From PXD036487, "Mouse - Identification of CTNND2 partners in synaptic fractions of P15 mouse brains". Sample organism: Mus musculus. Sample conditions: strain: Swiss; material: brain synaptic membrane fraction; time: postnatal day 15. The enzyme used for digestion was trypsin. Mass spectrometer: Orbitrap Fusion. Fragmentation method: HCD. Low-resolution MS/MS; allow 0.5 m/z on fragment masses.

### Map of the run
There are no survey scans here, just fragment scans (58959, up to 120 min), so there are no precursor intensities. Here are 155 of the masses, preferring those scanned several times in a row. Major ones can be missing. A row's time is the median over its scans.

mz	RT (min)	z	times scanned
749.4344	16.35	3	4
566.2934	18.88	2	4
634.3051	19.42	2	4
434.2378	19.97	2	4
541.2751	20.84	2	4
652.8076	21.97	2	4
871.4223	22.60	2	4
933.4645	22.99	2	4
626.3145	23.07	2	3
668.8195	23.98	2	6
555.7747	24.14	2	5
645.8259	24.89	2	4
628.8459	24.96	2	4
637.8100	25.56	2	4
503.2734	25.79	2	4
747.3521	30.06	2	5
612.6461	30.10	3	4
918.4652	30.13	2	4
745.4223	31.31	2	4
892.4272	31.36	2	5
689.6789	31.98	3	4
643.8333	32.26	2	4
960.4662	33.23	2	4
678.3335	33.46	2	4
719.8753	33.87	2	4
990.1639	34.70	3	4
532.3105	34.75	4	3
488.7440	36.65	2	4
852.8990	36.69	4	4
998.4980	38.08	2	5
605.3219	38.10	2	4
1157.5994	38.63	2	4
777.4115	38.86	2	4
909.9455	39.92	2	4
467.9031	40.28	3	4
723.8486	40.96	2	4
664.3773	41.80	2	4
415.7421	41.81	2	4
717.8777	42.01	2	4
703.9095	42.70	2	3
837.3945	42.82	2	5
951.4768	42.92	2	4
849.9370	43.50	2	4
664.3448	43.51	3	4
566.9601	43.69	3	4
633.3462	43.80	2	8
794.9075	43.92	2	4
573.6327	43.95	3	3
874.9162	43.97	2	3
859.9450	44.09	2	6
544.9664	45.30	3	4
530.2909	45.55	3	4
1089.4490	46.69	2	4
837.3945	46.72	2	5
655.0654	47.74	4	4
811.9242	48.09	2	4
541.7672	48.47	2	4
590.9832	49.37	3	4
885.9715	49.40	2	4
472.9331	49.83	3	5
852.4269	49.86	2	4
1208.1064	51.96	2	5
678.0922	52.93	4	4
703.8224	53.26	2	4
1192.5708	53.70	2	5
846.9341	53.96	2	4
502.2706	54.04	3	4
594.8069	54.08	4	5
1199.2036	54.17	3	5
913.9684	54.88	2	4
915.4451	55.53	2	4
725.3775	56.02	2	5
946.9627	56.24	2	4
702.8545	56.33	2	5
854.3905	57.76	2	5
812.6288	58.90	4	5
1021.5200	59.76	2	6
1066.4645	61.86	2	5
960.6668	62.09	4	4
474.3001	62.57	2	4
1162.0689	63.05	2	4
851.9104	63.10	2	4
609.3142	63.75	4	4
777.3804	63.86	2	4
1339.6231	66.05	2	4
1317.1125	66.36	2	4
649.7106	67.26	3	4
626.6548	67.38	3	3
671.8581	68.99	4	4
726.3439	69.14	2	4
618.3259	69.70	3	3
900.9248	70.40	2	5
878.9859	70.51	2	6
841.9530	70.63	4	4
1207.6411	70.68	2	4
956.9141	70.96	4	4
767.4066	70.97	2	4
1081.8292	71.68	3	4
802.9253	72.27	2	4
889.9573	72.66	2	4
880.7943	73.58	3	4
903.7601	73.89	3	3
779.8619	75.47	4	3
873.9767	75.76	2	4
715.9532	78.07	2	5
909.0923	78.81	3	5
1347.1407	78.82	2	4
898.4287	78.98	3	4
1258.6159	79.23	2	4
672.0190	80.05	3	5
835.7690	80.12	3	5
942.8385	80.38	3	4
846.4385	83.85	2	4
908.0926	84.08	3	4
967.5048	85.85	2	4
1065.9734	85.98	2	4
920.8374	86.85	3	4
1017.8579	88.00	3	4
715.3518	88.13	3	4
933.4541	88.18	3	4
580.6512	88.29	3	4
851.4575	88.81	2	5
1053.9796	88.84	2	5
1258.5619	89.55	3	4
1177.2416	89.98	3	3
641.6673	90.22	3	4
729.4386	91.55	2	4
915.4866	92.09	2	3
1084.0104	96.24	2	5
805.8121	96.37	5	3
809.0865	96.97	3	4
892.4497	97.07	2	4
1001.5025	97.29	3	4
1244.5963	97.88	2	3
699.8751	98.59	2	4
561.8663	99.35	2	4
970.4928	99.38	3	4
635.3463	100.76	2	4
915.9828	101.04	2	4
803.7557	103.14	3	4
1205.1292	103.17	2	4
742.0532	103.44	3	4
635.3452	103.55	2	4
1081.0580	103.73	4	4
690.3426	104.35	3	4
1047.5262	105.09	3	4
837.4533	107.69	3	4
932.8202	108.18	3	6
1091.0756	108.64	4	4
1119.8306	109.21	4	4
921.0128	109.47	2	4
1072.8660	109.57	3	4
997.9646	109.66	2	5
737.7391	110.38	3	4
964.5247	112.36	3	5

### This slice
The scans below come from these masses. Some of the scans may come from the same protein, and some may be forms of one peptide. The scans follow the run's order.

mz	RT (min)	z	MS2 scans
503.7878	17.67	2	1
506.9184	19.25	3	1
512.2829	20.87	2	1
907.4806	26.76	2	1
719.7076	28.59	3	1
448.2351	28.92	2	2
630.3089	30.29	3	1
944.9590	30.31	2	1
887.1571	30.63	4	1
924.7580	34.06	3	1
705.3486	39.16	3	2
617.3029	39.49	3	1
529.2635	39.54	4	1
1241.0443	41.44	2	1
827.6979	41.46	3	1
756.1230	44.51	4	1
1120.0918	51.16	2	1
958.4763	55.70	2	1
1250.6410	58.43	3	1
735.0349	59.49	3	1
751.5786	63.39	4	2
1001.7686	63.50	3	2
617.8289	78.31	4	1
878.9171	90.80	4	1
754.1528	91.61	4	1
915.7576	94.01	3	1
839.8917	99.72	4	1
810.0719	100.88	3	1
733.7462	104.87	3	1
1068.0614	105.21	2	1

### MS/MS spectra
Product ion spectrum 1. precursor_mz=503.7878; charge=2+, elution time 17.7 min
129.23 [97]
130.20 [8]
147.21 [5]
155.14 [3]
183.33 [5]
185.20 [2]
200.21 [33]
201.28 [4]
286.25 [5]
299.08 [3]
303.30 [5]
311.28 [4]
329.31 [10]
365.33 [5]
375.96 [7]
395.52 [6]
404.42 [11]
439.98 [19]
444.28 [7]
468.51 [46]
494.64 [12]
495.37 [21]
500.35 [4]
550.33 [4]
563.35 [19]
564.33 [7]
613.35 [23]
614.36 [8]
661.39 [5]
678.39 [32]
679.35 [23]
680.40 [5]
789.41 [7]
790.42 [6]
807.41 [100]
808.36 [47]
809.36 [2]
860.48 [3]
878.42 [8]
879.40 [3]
Interpretation: AKEDFLRK
Est. probability: 99%
Assigned peaks: 807.41 is y6 | 129.23 is y1-H2O | 808.36 is y6 isotope | 468.51 is y7++ | 200.21 is b2 | 678.39 is y5 | 563.35 is y4 | 494.64 is prec-H2O++ | 404.42 is y6++ | 329.31 is b3 | 789.41 is y6-H2O | 444.28 is b4 | 564.33 is y4 isotope | 286.25 is y2-NH3 | 661.39 is y5-NH3 | 303.30 is y2 | 147.21 is y1 | 311.28 is b3-H2O | 860.48 is b7

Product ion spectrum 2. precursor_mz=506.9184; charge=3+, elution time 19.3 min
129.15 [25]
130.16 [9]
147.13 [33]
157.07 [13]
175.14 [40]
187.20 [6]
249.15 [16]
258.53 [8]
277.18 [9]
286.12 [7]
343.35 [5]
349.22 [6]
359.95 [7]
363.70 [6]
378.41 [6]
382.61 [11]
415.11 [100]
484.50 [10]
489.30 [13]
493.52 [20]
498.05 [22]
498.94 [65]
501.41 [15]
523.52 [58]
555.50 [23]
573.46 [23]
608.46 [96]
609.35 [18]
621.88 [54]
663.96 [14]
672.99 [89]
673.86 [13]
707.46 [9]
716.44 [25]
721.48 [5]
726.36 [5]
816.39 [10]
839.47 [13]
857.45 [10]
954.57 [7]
Interpretation: SSEGIPRSEESNVK
Est. probability: 99%
Assigned peaks: 608.46 is y11++ | 672.99 is y12++ | 523.52 is y9++ | 175.14 is b2 | 147.13 is y1 | 716.44 is y13++ | 129.15 is y1-H2O | 663.96 is y12-H2O++ | 157.07 is b2-H2O | 707.46 is y13-H2O++ | 349.22 is y9+++

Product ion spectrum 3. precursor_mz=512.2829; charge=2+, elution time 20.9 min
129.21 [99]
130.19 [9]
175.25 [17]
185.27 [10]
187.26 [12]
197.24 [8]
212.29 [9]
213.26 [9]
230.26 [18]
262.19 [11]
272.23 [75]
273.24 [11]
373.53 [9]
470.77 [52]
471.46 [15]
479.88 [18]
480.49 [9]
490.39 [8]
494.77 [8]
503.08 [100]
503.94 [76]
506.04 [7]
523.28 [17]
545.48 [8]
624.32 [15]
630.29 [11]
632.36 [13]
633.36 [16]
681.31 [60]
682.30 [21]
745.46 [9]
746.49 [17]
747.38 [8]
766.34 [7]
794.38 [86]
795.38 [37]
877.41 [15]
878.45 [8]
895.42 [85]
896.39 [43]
Interpretation: KTLGTGSFGR
Est. probability: 99%
Assigned peaks: 503.08 is prec-H2O++ | 794.38 is y8 | 895.42 is y9 | 681.31 is y7 | 896.39 is y9 isotope | 795.38 is y8 isotope | 682.30 is y7 isotope | 230.26 is b2 | 523.28 is y5 | 175.25 is y1 | 624.32 is y6 | 877.41 is y9-H2O | 262.19 is y5++ | 213.26 is b2-NH3 | 212.29 is b2-H2O

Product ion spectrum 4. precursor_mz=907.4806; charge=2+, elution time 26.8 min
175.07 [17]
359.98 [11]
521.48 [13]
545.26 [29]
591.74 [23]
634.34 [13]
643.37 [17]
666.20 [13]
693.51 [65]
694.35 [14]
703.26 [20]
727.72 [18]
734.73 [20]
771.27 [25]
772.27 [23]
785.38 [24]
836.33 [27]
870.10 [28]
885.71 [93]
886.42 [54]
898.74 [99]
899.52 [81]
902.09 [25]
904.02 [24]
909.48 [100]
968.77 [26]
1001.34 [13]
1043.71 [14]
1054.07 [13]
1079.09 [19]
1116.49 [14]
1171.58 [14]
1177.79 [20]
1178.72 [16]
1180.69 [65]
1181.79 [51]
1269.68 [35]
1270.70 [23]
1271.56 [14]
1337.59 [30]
Interpretation: TSRAEGQTLVQPSVANR
Est. probability: 90%
Assigned peaks: 898.74 is prec-H2O++ | 1269.68 is y12 | 1337.59 is b13-H2O | 545.26 is b5 | 771.27 is y7 | 1270.70 is y12 isotope | 175.07 is y1 | 643.37 is y6 | 1171.58 is b11 | 1043.71 is b10 | 359.98 is y3

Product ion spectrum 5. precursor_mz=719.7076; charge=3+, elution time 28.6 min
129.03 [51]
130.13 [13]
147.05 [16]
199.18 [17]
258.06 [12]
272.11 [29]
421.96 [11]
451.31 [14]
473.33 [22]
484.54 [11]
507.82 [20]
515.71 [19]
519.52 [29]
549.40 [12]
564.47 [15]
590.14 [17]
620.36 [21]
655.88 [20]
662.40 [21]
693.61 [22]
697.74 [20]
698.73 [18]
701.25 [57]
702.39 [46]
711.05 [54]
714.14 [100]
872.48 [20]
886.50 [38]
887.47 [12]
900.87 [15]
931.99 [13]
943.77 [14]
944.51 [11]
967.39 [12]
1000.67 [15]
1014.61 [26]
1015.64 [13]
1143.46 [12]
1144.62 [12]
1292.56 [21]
Interpretation: RHYTSQQELKDESALVPR
Est. probability: 99%
Assigned peaks: 714.14 is prec-H2O+++ | 129.03 is a1 | 886.50 is y8 | 272.11 is y2 | 1014.61 is y9 | 507.82 is y9++ | 515.71 is b8++ | 564.47 is y10++ | 451.31 is b7++ | 943.77 is b16++ | 1015.64 is y9 isotope | 887.47 is y8 isotope | 1143.46 is b9 | 484.54 is y4

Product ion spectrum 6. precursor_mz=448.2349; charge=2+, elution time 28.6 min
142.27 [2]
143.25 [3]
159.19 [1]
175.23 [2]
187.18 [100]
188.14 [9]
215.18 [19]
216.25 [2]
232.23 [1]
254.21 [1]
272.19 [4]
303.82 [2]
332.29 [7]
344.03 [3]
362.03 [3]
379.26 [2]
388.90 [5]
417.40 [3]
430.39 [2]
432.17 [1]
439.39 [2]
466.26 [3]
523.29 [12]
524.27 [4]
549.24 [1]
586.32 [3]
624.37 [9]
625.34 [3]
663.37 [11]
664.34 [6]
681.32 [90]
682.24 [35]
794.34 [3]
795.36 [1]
Compared with scan 3, the neutral mass is about 128.10 Da lighter. The peaks in common include that scan's y1, y5, y6, y7 and y8.
Interpretation: TLGTGSFGR
Est. probability: 99%
Assigned peaks: 187.18 is a2 | 681.32 is y7 | 682.24 is y7 isotope | 215.18 is b2 | 523.29 is y5 | 663.37 is y7-H2O | 624.37 is y6 | 332.29 is y7-H2O++ | 272.19 is b3 | 524.27 is y5 isotope | 466.26 is y4 | 625.34 is y6 isotope | 794.34 is y8 | 439.39 is prec-H2O++ | 379.26 is y3 | 303.82 is y6-H2O++ | 175.23 is y1 | 254.21 is b3-H2O | 795.36 is y8 isotope | 232.23 is y2

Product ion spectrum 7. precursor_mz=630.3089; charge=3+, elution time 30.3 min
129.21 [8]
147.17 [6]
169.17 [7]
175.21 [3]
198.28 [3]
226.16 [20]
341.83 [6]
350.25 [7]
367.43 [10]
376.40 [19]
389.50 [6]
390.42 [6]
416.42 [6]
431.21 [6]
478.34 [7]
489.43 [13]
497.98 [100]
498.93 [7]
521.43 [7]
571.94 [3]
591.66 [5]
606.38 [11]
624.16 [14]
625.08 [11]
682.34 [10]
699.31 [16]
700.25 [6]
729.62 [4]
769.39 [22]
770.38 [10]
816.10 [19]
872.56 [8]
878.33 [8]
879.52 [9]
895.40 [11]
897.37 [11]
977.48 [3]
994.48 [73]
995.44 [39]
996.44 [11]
Interpretation: QTSNPNGPVPQYQTTTR
Est. probability: 99%
Assigned peaks: 497.98 is y8++ | 994.48 is y8 | 995.44 is y8 isotope | 769.39 is y6 | 699.31 is b7 | 895.40 is b9 | 606.38 is y5 | 897.37 is y7 | 682.34 is b7-NH3 | 770.38 is y6 isotope | 879.52 is y7-H2O | 478.34 is y4 | 431.21 is b4 | 700.25 is b7 isotope | 175.21 is y1 | 977.48 is y8-NH3

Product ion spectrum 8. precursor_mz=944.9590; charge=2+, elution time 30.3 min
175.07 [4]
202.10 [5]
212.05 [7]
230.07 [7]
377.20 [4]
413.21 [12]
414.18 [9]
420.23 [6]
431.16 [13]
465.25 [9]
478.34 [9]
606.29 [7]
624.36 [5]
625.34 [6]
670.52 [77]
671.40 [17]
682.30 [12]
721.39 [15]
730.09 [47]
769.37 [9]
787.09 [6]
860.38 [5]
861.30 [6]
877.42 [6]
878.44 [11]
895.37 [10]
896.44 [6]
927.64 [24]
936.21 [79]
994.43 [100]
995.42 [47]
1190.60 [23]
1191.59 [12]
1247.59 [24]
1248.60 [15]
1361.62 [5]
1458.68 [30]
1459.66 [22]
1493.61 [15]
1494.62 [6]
The same neutral mass as scan 7, in a different charge state and at about the same time. The peaks in common include scan 7's b4, b9, y1, y4, y5, y6 and y8.
Interpretation: QTSNPNGPVPQYQTTTR
Est. probability: 99%
Assigned peaks: 994.43 is y8 | 936.21 is prec-H2O++ | 995.42 is y8 isotope | 730.09 is y13++ | 1458.68 is y13 | 1247.59 is y11 | 1190.60 is y10 | 1459.66 is y13 isotope | 1248.60 is y11 isotope | 431.16 is b4 | 413.21 is b4-H2O | 1191.59 is y10 isotope | 682.30 is b7-NH3 | 878.44 is b9-NH3 | 895.37 is b9 | 769.37 is y6 | 478.34 is y4 | 212.05 is b2-H2O | 606.29 is y5 | 230.07 is b2 | 896.44 is b9 isotope | 787.09 is y14++ | 625.34 is b6-NH3 | 877.42 is b9-H2O | 202.10 is a2 | 1361.62 is y12 | 377.20 is y3 | 175.07 is y1

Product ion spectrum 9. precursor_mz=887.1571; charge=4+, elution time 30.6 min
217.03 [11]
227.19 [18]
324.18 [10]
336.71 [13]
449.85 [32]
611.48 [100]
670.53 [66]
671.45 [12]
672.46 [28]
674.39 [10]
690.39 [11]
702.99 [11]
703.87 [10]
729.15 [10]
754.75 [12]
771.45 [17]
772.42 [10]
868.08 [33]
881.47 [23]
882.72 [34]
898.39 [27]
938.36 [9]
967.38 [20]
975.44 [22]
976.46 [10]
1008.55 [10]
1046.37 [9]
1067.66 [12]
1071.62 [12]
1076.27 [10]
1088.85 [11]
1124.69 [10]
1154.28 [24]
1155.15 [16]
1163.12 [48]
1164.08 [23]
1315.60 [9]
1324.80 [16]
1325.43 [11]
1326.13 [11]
Interpretation: SEESNVKDSSCQTSNSVEKTPSPPEPEPAGTAQK
Est. probability: 90%
Assigned peaks: 611.48 is y12++ | 1163.12 is b22++ | 449.85 is y9++ | 672.46 is y7 | 898.39 is y9 | 881.47 is y9-NH3 | 975.44 is y19++ | 1324.80 is b25++ | 336.71 is y7++ | 217.03 is b2 | 1124.69 is y11 | 1076.27 is y21++ | 1046.37 is b10-NH3 | 1315.60 is b25-H2O++

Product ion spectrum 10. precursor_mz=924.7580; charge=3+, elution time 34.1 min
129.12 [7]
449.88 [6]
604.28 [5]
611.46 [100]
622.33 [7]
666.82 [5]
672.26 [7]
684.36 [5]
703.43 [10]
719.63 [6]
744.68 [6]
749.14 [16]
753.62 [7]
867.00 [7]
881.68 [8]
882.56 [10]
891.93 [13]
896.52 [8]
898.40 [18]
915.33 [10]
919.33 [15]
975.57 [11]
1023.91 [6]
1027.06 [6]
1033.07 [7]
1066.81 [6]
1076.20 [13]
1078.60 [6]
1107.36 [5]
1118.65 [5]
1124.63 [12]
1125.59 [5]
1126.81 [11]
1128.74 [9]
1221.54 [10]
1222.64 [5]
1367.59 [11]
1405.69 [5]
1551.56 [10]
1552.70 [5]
Against scan 9, the neutral mass is about 773.35 Da lighter. Shared peaks include that scan's y7, y9, y9++, y11, y12++, y19++ and y21++.
Interpretation: DSSCQTSNSVEKTPSPPEPEPAGTAQK
Est. probability: 90%
Assigned peaks: 611.46 is y12++ | 898.40 is y9 | 1076.20 is y21++ | 1124.63 is y11 | 975.57 is y19++ | 1367.59 is b13 | 1126.81 is y22++ | 882.56 is y17++ | 703.43 is y14++ | 1551.56 is b15 | 1221.54 is y12 | 672.26 is y7 | 622.33 is b6 | 129.12 is y1-H2O | 449.88 is y9++ | 1552.70 is b15 isotope | 684.36 is b13++ | 604.28 is b6-H2O | 1107.36 is y11-NH3 | 1222.64 is y12 isotope | 1405.69 is y14 | 1125.59 is y11 isotope

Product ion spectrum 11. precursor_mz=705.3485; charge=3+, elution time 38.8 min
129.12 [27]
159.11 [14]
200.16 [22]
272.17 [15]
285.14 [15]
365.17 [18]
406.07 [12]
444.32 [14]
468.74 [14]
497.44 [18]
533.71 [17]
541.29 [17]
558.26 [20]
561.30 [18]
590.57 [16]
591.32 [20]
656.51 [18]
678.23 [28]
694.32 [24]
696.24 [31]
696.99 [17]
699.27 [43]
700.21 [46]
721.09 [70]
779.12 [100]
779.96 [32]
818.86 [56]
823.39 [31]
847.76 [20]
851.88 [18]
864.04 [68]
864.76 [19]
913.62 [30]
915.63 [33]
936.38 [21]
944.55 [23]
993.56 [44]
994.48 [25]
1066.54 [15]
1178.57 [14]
Interpretation: KWENPPPSNAGLEDFERK
Est. probability: 90%
Assigned peaks: 779.12 is y14++ | 993.56 is y8 or y17++ | 699.27 is prec-H2O+++ | 823.39 is y6 | 129.12 is y1-H2O | 694.32 is y5 | 936.38 is y7 or b8 | 558.26 is b4 | 561.30 is b10++ or y4-H2O | 497.44 is y8++ | 541.29 is b4-NH3 | 285.14 is y2-H2O | 1178.57 is y10 or b11 | 159.11 is Imm-W | 468.74 is b8++ or y7++ | 444.32 is b3

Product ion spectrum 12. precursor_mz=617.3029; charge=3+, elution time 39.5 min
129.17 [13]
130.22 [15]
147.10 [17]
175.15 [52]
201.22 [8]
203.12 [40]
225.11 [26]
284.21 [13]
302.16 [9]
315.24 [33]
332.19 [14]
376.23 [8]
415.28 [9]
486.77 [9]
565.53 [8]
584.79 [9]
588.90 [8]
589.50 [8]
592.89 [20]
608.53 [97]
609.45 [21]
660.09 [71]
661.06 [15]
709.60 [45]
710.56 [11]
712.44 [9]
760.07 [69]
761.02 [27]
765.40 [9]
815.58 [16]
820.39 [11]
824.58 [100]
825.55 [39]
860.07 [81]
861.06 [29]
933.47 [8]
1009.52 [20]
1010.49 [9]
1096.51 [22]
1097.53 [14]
Interpretation: MAETVSARQPEGMFPAK
Est. probability: 99%
Assigned peaks: 824.58 is y15++ | 860.07 is y16++ | 660.09 is y12++ | 760.07 is y14++ | 175.15 is a2 | 709.60 is y13++ | 203.12 is b2 | 315.24 is y3 | 147.10 is y1 | 815.58 is y15-H2O++ | 332.19 is b3 | 129.17 is y1-H2O | 201.22 is y2-NH3

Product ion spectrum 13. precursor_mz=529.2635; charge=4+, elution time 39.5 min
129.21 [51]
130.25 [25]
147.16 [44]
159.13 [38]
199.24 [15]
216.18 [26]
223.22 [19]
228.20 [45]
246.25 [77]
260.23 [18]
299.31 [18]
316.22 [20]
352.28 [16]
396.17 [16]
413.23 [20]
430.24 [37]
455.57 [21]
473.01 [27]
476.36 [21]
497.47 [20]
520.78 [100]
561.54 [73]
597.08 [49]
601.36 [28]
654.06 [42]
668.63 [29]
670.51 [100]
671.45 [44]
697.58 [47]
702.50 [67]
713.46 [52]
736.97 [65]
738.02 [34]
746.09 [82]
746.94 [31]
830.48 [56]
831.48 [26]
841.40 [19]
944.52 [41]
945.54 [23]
Interpretation: WENPPPSNAGLEDFERKK
Est. probability: 99%
Assigned peaks: 746.09 is y13++ | 561.54 is y9++ | 597.08 is y10++ | 697.58 is y12++ | 147.16 is y1 | 654.06 is y11++ | 159.13 is Imm-W | 430.24 is b3 | 216.18 is y3++ | 476.36 is y7++ | 413.23 is b3-NH3 or y3-H2O | 497.47 is b9++ | 316.22 is b2

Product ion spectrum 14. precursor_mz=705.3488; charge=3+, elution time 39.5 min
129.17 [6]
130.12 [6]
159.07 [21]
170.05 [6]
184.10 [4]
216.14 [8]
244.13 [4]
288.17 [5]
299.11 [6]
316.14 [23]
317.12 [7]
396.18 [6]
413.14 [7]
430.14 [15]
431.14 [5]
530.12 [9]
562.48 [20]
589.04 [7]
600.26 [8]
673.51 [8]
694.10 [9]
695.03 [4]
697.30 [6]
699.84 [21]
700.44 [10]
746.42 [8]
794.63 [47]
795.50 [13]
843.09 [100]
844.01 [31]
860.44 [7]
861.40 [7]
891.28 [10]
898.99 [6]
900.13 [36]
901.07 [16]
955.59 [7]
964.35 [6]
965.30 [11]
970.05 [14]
The same neutral mass as scan 13, in a different charge state and at about the same time. Shared peaks include scan 13's b2, b3 and y12++.
Interpretation: WENPPPSNAGLEDFERKK
Est. probability: 90%
Assigned peaks: 843.09 is y15++ | 794.63 is y14++ | 900.13 is y16++ | 316.14 is b2 | 159.07 is Imm-W | 562.48 is y15+++ | 430.14 is b3 | 891.28 is y16-H2O++ or y16-NH3++ | 530.12 is y14+++ | 955.59 is y17-H2O++ | 964.35 is y17++ | 697.30 is y12++ | 288.17 is a2 | 431.14 is b3 isotope

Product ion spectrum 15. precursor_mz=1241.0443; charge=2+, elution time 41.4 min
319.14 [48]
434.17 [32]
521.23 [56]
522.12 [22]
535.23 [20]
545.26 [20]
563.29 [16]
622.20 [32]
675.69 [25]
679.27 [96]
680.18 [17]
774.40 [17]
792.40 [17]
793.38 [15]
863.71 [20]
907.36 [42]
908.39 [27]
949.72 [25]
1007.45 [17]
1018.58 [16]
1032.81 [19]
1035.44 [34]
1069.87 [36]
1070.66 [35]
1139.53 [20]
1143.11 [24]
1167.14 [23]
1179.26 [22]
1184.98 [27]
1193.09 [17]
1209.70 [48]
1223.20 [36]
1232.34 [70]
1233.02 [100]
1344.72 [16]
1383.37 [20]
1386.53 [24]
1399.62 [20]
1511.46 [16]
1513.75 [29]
Interpretation: IGTAGYSSGSSGGGSGYQDLGTSDSGR
Est. probability: 99%
Assigned peaks: 1233.02 is prec-NH3++ | 679.27 is y7 | 1232.34 is prec-H2O++ | 521.23 is y5 | 319.14 is y3 | 907.36 is y9 | 1069.87 is y23++ | 1035.44 is y10 | 434.17 is y4 | 622.20 is y6 | 1513.75 is y16 | 1184.98 is y26++ | 908.39 is y9 isotope | 522.12 is y5 isotope | 1399.62 is y14 | 545.26 is b6-H2O | 535.23 is a6 | 1139.53 is b14 | 774.40 is y8-H2O | 680.18 is y7 isotope | 792.40 is y8 | 1007.45 is b12-H2O | 563.29 is b6

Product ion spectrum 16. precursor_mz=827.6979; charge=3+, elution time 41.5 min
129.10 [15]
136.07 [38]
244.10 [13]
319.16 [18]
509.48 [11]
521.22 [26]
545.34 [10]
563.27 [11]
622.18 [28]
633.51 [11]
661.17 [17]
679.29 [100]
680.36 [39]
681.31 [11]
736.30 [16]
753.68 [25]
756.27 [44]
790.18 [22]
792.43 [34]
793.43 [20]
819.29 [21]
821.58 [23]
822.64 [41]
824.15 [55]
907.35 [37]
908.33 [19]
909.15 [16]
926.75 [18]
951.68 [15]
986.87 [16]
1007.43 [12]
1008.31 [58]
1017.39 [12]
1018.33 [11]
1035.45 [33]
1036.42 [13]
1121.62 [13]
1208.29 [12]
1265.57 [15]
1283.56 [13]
Same neutral mass as scan 15, at another charge and at about the same time. Shared peaks include scan 15's b6, y3, y5, y6, y7, y8, y9 and y10.
Interpretation: IGTAGYSSGSSGGGSGYQDLGTSDSGR
Est. probability: 90%
Assigned peaks: 679.29 is y7 | 680.36 is y7 isotope | 136.07 is Imm-Y | 907.35 is y9 | 792.43 is y8 | 1035.45 is y10 | 622.18 is y6 | 521.22 is y5 | 793.43 is y8 isotope | 908.33 is y9 isotope | 319.16 is y3 | 1265.57 is b16-H2O | 1036.42 is y10 isotope | 1283.56 is b16 | 244.10 is a3 | 1007.43 is b12-H2O | 1017.39 is y10-H2O | 563.27 is b6 | 633.51 is b16-H2O++ | 545.34 is b6-H2O

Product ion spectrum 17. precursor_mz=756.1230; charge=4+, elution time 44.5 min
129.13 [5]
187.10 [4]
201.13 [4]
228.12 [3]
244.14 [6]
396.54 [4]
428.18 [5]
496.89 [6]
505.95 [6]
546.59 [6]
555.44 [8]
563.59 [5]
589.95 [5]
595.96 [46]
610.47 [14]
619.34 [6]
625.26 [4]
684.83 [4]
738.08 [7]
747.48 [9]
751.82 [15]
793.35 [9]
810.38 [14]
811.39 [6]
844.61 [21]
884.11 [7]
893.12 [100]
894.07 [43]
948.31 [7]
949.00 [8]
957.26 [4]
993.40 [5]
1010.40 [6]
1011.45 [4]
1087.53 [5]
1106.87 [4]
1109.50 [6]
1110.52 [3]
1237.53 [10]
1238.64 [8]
Interpretation: QEVREPAPCVQPPTVEANAMQTGDKTPK
Est. probability: 90%
Assigned peaks: 893.12 is y17++ | 595.96 is y11++ or y17+++ | 844.61 is y16++ | 751.82 is prec-H2O++++ | 810.38 is b7 | 610.47 is b11-H2O++ | 1237.53 is b11 | 793.35 is b7-NH3 | 1238.64 is b11 isotope | 555.44 is b10++ | 738.08 is y21+++ | 1109.50 is b10 | 811.39 is b7 isotope | 244.14 is y2 | 1010.40 is b9 | 619.34 is b11++ | 505.95 is b9++ | 993.40 is b9-NH3 | 129.13 is y1-H2O | 1011.45 is b9 isotope | 625.26 is b5-NH3 | 1110.52 is b10 isotope

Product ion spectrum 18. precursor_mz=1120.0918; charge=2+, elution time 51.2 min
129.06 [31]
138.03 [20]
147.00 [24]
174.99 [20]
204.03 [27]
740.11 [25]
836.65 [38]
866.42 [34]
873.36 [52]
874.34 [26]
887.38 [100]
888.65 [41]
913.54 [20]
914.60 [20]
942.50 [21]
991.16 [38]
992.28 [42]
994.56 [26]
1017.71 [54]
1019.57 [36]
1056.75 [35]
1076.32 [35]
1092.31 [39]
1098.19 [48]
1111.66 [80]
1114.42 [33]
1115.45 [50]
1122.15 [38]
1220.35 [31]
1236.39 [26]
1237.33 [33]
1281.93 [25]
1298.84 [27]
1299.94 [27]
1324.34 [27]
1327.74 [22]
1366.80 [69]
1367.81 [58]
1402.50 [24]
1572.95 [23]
Interpretation: KEAGTKEEPVAADVINPMALR
Est. probability: 60%
Other possibilities: anything else, probability 40%
Assigned peaks: 1366.80 is y13 | 1367.81 is y13 isotope | 873.36 is b8 | 874.34 is b8 isotope | 942.50 is a9 | 174.99 is y1 | 913.54 is y8

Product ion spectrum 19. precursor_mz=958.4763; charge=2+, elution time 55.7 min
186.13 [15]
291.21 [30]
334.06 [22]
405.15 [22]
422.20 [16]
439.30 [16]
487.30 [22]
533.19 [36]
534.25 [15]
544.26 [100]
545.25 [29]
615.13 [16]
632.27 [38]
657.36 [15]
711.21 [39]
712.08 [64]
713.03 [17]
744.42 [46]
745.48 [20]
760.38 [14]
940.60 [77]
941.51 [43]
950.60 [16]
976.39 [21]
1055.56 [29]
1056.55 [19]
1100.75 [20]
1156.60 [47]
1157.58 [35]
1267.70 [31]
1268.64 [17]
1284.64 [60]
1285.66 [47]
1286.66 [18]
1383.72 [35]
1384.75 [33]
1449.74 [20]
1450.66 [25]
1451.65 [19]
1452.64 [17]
Interpretation: MSDAQVQTDPVSIGPVGKS
Est. probability: 99%
Assigned peaks: 544.26 is y6 | 940.60 is y10 | 1284.64 is y13 | 1285.66 is y13 isotope | 1156.60 is y12 | 744.42 is y8 | 941.51 is y10 isotope | 632.27 is b6 | 533.19 is b5 | 1383.72 is y14 | 1157.58 is y12 isotope | 1384.75 is y14 isotope | 291.21 is y3 | 1055.56 is y11 | 545.25 is y6 isotope | 487.30 is y5 | 405.15 is b4 | 334.06 is b3 | 976.39 is b9 | 745.48 is y8 isotope | 1056.55 is y11 isotope | 615.13 is b6-NH3 | 422.20 is y9++ | 534.25 is b5 isotope | 657.36 is y7 | 760.38 is b7

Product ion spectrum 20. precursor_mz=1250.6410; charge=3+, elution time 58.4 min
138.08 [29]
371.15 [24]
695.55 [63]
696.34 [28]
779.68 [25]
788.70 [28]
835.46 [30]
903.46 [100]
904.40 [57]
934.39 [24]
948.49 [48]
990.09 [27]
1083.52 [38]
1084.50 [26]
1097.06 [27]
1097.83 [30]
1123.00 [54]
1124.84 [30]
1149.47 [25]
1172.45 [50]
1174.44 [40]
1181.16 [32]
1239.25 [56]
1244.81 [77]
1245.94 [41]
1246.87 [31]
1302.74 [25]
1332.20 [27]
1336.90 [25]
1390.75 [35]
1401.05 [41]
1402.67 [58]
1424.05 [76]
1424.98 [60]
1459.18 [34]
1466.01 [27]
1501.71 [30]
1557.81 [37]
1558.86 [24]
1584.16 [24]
Interpretation: RYDPAQATPPPPPLPSQYSQPAPPLSSSSLHIHSK with an M+1 precursor
Est. probability: 50%
Other possibilities: anything else, probability 50%
Assigned peaks: 903.46 is b8 | 1424.05 is y27++ | 904.40 is b8 isotope | 1557.81 is y15 | 1124.84 is y21++ | 1501.71 is b14 | 1097.83 is b10 | 779.68 is y15++ | 371.15 is y3 | 1558.86 is y15 isotope

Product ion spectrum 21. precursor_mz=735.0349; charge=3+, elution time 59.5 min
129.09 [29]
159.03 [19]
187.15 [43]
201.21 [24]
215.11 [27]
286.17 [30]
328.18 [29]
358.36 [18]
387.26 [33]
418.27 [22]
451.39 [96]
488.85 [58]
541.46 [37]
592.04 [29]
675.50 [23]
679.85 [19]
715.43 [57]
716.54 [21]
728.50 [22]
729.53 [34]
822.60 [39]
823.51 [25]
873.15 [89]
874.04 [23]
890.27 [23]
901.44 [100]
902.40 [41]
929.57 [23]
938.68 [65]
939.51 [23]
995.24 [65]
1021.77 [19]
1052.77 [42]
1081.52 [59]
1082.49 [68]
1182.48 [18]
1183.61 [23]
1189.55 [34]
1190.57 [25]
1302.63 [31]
Interpretation: VDLMTSERAEGIPELQASEK
Est. probability: 90%
Assigned peaks: 901.44 is y8 | 451.39 is y8++ | 873.15 is y16++ | 995.24 is y18++ | 938.68 is y17++ | 187.15 is a2 | 1052.77 is y19++ | 902.40 is y8 isotope | 822.60 is y15++ | 1189.55 is b11 | 1302.63 is b12 | 328.18 is b3 | 129.09 is y1-H2O | 592.04 is y11-H2O++ | 215.11 is b2 | 1190.57 is b11 isotope | 675.50 is y6 | 929.57 is y17-H2O++ | 1183.61 is y11-NH3

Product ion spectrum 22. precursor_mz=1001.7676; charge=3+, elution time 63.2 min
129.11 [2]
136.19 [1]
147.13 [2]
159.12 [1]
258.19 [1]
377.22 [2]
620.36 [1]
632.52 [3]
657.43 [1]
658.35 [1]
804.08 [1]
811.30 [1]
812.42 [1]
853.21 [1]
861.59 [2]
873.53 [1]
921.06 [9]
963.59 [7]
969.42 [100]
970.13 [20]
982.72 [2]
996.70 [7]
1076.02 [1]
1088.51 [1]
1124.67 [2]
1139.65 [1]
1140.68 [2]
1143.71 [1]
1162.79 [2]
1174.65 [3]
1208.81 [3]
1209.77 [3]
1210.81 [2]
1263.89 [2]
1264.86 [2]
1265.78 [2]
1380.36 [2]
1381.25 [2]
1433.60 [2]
Interpretation: FRGSGDTSNFDDYEEEEIRVS(+79.97)ITEK
Est. probability: 75%
Other possibilities: anything else, probability 25%
Assigned peaks: 969.42 is prec-H3PO4+++ | 1208.81 is b21-H3PO4++ | 1124.67 is b19++

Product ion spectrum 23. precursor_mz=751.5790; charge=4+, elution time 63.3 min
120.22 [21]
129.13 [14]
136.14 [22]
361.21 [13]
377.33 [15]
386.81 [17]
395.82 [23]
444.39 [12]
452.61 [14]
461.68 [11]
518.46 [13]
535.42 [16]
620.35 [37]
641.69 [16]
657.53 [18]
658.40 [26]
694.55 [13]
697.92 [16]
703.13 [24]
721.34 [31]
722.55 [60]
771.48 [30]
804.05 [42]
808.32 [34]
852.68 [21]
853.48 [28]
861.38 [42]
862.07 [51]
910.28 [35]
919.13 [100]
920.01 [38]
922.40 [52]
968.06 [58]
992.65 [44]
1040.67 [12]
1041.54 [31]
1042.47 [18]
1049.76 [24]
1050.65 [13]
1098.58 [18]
Interpretation: FRGSGDTSNFDDYEEEEIRVS(+79.97)ITEK
Est. probability: 75%
Other possibilities: FRGSGDTSNFDDYEEEEIRVSIT(+79.97)EK, probability 15%
Assigned peaks for the leading candidate: 919.13 is y15-H3PO4++ | 722.55 is y12-H3PO4++ | 968.06 is y15++ | 922.40 is b9 | 992.65 is y16-H3PO4++ | 804.05 is y13-H3PO4++ | 620.35 is b6 | 910.28 is y14++ or b23+++ | 808.32 is b8 | 721.34 is b7 | 1041.54 is y16++ | 771.48 is y12++ | 658.40 is y6-H3PO4 | 1049.76 is y17-H3PO4++ | 136.14 is Imm-Y | 120.22 is Imm-F | 1098.58 is y17++ | 657.53 is y5 | 535.42 is b10++ | 377.33 is y3 | 129.13 is y1-H2O | 361.21 is b3 | 461.68 is b9++

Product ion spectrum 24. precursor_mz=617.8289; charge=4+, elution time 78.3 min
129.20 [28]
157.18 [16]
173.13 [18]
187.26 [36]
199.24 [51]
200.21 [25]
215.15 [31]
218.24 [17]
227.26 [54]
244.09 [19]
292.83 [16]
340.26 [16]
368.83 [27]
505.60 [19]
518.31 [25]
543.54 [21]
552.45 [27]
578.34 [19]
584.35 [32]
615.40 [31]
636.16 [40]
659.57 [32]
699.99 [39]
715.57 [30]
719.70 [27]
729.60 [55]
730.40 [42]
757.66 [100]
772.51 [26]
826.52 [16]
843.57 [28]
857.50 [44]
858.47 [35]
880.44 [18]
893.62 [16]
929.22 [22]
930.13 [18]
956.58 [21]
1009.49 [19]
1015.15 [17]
Interpretation: no confident match

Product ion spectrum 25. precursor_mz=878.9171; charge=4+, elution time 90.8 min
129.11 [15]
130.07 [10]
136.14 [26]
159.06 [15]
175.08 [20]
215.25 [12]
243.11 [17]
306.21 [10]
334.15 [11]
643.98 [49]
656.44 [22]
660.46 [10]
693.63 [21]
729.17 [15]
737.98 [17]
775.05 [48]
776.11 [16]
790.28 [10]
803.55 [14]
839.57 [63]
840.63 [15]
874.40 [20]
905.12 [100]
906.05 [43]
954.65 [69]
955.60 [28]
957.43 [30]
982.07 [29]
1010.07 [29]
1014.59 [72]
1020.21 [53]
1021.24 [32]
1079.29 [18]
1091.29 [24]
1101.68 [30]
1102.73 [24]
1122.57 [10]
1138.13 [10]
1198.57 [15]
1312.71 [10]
Interpretation: LEYSFKDNSNLYMVMEYVPGGEMFSHLRR
Est. probability: 90%
Assigned peaks: 905.12 is y15++ | 954.65 is y16++ | 839.57 is y14++ | 1020.21 is y17++ | 643.98 is y11++ | 775.05 is y13++ | 1101.68 is y18++ | 136.14 is Imm-Y | 656.44 is b11++ | 693.63 is y12++ | 874.40 is prec-H2O++++ | 175.08 is y1 | 737.98 is b12++ | 243.11 is b2 | 1198.57 is b10 | 803.55 is b13++ | 215.25 is a2

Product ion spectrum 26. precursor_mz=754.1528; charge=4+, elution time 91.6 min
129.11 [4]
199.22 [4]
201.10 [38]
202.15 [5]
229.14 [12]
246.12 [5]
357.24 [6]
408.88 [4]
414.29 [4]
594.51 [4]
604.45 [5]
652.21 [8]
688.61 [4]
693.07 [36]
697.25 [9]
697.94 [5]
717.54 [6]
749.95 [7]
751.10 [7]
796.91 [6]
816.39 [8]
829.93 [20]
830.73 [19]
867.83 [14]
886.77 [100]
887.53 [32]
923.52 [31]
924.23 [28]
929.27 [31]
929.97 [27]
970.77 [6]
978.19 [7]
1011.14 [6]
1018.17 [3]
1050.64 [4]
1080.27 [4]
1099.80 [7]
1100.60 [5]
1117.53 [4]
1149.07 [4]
Interpretation: DLQGLTVEHAIDSFREGETVVLTLKDK
Est. probability: 90%
Assigned peaks: 886.77 is y24+++ | 201.10 is a2 | 929.27 is y25+++ | 829.93 is y22+++ | 867.83 is y23+++ | 229.14 is b2 | 816.39 is y7 | 1099.80 is b20++ | 749.95 is prec-H2O++++ | 717.54 is y6 | 357.24 is b3 | 1011.14 is y18++ | 604.45 is y5 | 1149.07 is b21++ | 129.11 is y1-H2O | 414.29 is b4 | 408.88 is y7++

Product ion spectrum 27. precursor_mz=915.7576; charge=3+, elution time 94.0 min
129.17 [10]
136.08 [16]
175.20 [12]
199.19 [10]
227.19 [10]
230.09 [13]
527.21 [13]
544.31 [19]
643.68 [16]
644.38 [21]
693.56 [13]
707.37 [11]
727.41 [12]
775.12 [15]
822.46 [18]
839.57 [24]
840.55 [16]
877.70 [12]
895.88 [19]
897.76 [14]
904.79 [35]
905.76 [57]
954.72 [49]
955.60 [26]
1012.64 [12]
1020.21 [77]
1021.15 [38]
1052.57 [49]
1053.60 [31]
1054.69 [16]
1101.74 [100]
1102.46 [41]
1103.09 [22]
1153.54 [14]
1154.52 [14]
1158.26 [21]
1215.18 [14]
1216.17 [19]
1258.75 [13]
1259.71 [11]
Relative to scan 25, this peptide measures about 767.39 Da lighter. The peaks in common include scan 25's y1, y11++, y12++, y13++, y15++, y16++, y17++ and y18++.
Interpretation: DNSNLYMVMEYVPGGEMFSHLRR
Est. probability: 99%
Assigned peaks: 1101.74 is y18++ | 1020.21 is y17++ | 954.72 is y16++ | 904.79 is y15++ | 839.57 is y14++ or y21+++ | 1158.26 is y19++ | 895.88 is y15-H2O++ | 544.31 is b5 | 643.68 is y11++ | 136.08 is Imm-Y | 775.12 is y13++ | 1215.18 is y20++ | 1258.75 is y21++ | 230.09 is b2 | 527.21 is b5-NH3 | 693.56 is y12++ | 877.70 is y22+++ | 175.20 is y1 | 707.37 is b6

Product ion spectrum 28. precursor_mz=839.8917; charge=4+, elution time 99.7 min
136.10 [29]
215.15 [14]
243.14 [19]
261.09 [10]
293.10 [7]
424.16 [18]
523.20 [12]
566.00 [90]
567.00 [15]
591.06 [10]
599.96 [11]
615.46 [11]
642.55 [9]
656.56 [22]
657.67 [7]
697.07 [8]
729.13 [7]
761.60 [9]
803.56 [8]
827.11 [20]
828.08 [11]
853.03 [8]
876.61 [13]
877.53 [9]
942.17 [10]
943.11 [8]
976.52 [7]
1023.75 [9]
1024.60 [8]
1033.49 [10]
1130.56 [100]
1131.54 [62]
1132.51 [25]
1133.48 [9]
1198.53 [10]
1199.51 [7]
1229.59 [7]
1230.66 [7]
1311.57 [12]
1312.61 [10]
Compared with scan 25, the neutral mass is about 156.10 Da lighter. The peaks in common include scan 25's b2, b10, b11++ and b13++. Moved by the same mass, divided by the ion's charge: scan 25's y11++ to 566.00 (y10++ here), y12++ to 615.46 (y11++ here), y13++ to 697.07 (y12++ here), y14++ to 761.60 (y13++ here), y15++ to 827.11 (y14++ here).
Interpretation: LEYSFKDNSNLYMVMEYVPGGEMFSHLR
Est. probability: 90%
Assigned peaks: 1130.56 is y10 | 566.00 is y10++ | 1131.54 is y10 isotope | 136.10 is Imm-Y | 656.56 is b11++ | 827.11 is y14++ | 243.14 is b2 | 215.15 is a2 | 876.61 is y15++ | 1311.57 is b11 | 615.46 is y11++ | 599.96 is b10++ | 1198.53 is b10 | 942.17 is y16++ | 1033.49 is y9 | 1312.61 is b11 isotope | 761.60 is y13++ | 1023.75 is y17++ or b26+++ | 803.56 is b13++ | 697.07 is y12++ | 853.03 is b14++ | 1229.59 is y11 | 976.52 is y8 | 1199.51 is b10 isotope

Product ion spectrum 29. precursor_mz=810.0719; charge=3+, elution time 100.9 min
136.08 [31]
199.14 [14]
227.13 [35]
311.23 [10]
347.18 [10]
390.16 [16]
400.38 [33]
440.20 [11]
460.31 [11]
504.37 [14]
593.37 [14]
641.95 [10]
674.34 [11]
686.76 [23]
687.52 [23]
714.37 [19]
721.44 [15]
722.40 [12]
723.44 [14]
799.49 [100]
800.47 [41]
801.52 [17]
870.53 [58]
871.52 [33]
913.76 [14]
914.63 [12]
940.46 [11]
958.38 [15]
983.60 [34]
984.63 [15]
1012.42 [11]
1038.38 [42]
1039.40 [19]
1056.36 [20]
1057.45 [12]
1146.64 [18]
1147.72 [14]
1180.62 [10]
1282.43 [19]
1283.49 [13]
Interpretation: GRTWT(+79.97)LCGTPEYLAPEIILSK
Est. probability: 45%
Other possibilities: GRT(+79.97)WTLCGTPEYLAPEIILSK, probability 25%; anything else, probability 30%
Assigned peaks for the leading candidate: 799.49 is y7 | 870.53 is y8 | 1038.38 is b9-H2O | 800.47 is y7 isotope | 983.60 is y9 | 400.38 is y7++ | 871.52 is y8 isotope | 136.08 is Imm-Y | 686.76 is y12++ | 1056.36 is b9 | 714.37 is b12-H2O++ | 1282.43 is b11 | 1146.64 is y10 | 984.63 is y9 isotope | 958.38 is b9-H3PO4 | 723.44 is b12++ | 1147.72 is y10 isotope | 1283.49 is b11 isotope | 674.34 is b12-H3PO4++ | 460.31 is y4 | 347.18 is y3 | 641.95 is b11++

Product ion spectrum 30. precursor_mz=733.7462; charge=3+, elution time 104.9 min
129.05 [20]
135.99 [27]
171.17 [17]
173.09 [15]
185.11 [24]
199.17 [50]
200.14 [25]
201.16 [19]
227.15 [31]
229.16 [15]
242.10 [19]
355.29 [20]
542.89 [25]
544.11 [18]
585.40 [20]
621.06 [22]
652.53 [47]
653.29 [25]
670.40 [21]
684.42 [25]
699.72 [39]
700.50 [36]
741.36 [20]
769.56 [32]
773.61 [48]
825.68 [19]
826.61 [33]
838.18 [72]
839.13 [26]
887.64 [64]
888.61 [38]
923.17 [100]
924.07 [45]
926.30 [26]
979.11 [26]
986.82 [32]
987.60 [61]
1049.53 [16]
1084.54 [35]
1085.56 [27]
Interpretation: ILQAVEFPFLVRLEYSFK
Est. probability: 90%
Assigned peaks: 923.17 is y15++ | 838.18 is y13++ | 887.64 is y14++ | 199.17 is a2 | 773.61 is y12++ | 699.72 is y11++ | 986.82 is y16++ | 227.15 is b2 | 135.99 is Imm-Y | 129.05 is y1-H2O | 355.29 is b3

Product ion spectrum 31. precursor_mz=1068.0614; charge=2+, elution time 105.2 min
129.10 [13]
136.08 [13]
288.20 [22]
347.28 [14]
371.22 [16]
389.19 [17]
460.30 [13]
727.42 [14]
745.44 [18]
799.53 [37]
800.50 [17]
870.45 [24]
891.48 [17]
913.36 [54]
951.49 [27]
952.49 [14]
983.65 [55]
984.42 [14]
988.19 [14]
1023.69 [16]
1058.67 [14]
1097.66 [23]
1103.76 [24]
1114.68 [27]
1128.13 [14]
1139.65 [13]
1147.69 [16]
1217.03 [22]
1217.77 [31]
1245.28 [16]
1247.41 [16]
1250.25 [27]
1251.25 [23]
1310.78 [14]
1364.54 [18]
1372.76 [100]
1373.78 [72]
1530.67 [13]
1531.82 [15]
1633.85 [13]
Interpretation: TWTLCGTPEYLAPEIILSK
Est. probability: 99%
Assigned peaks: 1372.76 is y12 | 1373.78 is y12 isotope | 983.65 is y9 | 799.53 is y7 | 870.45 is y8 | 288.20 is b2 | 745.44 is b7-H2O | 800.50 is y7 isotope | 389.19 is b3 | 371.22 is b3-H2O | 347.28 is y3 | 136.08 is Imm-Y | 129.10 is y1-H2O | 460.30 is y4 | 1633.85 is y15

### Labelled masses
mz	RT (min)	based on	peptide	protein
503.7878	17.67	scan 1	AKEDFLRK	Prkacb
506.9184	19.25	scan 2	SSEGIPRSEESNVK	Bcas1
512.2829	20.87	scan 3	KTLGTGSFGR	Prkacb (or a close relative)
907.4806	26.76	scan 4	TSRAEGQTLVQPSVANR	Pkp4
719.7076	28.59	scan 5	RHYTSQQELKDESALVPR	Dlgap1
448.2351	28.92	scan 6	TLGTGSFGR	Prkacb (or a close relative)
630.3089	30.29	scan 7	QTSNPNGPVPQYQTTTR	Pkp4
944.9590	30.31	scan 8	QTSNPNGPVPQYQTTTR	Pkp4
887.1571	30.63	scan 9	SEESNVKDSSCQTSNSVEKTPSPPEPEPAGTAQK	Bcas1
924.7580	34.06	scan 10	DSSCQTSNSVEKTPSPPEPEPAGTAQK	Bcas1
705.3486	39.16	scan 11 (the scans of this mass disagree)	KWENPPPSNAGLEDFERK	Prkacb
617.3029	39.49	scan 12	MAETVSARQPEGMFPAK	Gprin1
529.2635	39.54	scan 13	WENPPPSNAGLEDFERKK	Prkacb
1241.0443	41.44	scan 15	IGTAGYSSGSSGGGSGYQDLGTSDSGR	Lzts3
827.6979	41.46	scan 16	IGTAGYSSGSSGGGSGYQDLGTSDSGR	Lzts3
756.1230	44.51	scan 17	QEVREPAPCVQPPTVEANAMQTGDKTPK	Bcas1
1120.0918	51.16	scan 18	KEAGTKEEPVAADVINPMALR (uncertain)	Sart1, if the peptide is right
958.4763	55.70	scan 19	MSDAQVQTDPVSIGPVGKS	Bcas1
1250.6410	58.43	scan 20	RYDPAQATPPPPPLPSQYSQPAPPLSSSSLHIHSK with an M+1 precursor (uncertain)	Tjp1, if the peptide is right
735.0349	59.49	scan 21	VDLMTSERAEGIPELQASEK	Gprin1
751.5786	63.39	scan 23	FRGSGDTSNFDDYEEEEIRVS(+79.97)ITEK (site uncertain)	Prkacb
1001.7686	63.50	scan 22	FRGSGDTSNFDDYEEEEIRVS(+79.97)ITEK (uncertain)	Prkacb, if the peptide is right
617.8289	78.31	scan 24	unknown	-
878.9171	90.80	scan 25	LEYSFKDNSNLYMVMEYVPGGEMFSHLRR	Prkacb
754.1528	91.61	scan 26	DLQGLTVEHAIDSFREGETVVLTLKDK	Sart1
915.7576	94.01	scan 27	DNSNLYMVMEYVPGGEMFSHLRR	Prkacb
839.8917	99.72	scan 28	LEYSFKDNSNLYMVMEYVPGGEMFSHLR	Prkacb
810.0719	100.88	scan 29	GRTWT(+79.97)LCGTPEYLAPEIILSK (only a guess)	Prkacb (or a close relative), if the peptide is right
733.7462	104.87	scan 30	ILQAVEFPFLVRLEYSFK	Prkacb
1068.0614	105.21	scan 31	TWTLCGTPEYLAPEIILSK	Prkacb (or a close relative)

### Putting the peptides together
- Scans 1, 3, 6, 11, 13, 14, 23, 25, 27, 28, 30 and 31: 11 peptides of cAMP-dependent protein kinase catalytic subunit beta (Prkacb, P68181). These scans cover residues 23-57, 95-135, 196-214 and 319-343 of its 351 residues. 3 of the peptides could also come from a close relative. Scans 22 and 29 may belong here too.
- Scans 2, 9, 10, 17 and 19: 5 peptides of Breast carcinoma-amplified sequence 1 homolog (Bcas1, Q80YN3). These scans cover residues 497-537, 566-593 and 614-632 of its 633 residues.
- Scans 4, 7 and 8: 2 peptides of Plakophilin-4 (Pkp4, Q68FH0). These scans cover residues 190-206 and 294-310 of its 1190 residues.
- Scans 12 and 21: 2 peptides of G protein-regulated inducer of neurite outgrowth 1 (Gprin1, Q3UNH4). These scans cover residues 326-342 and 523-542 of its 932 residues.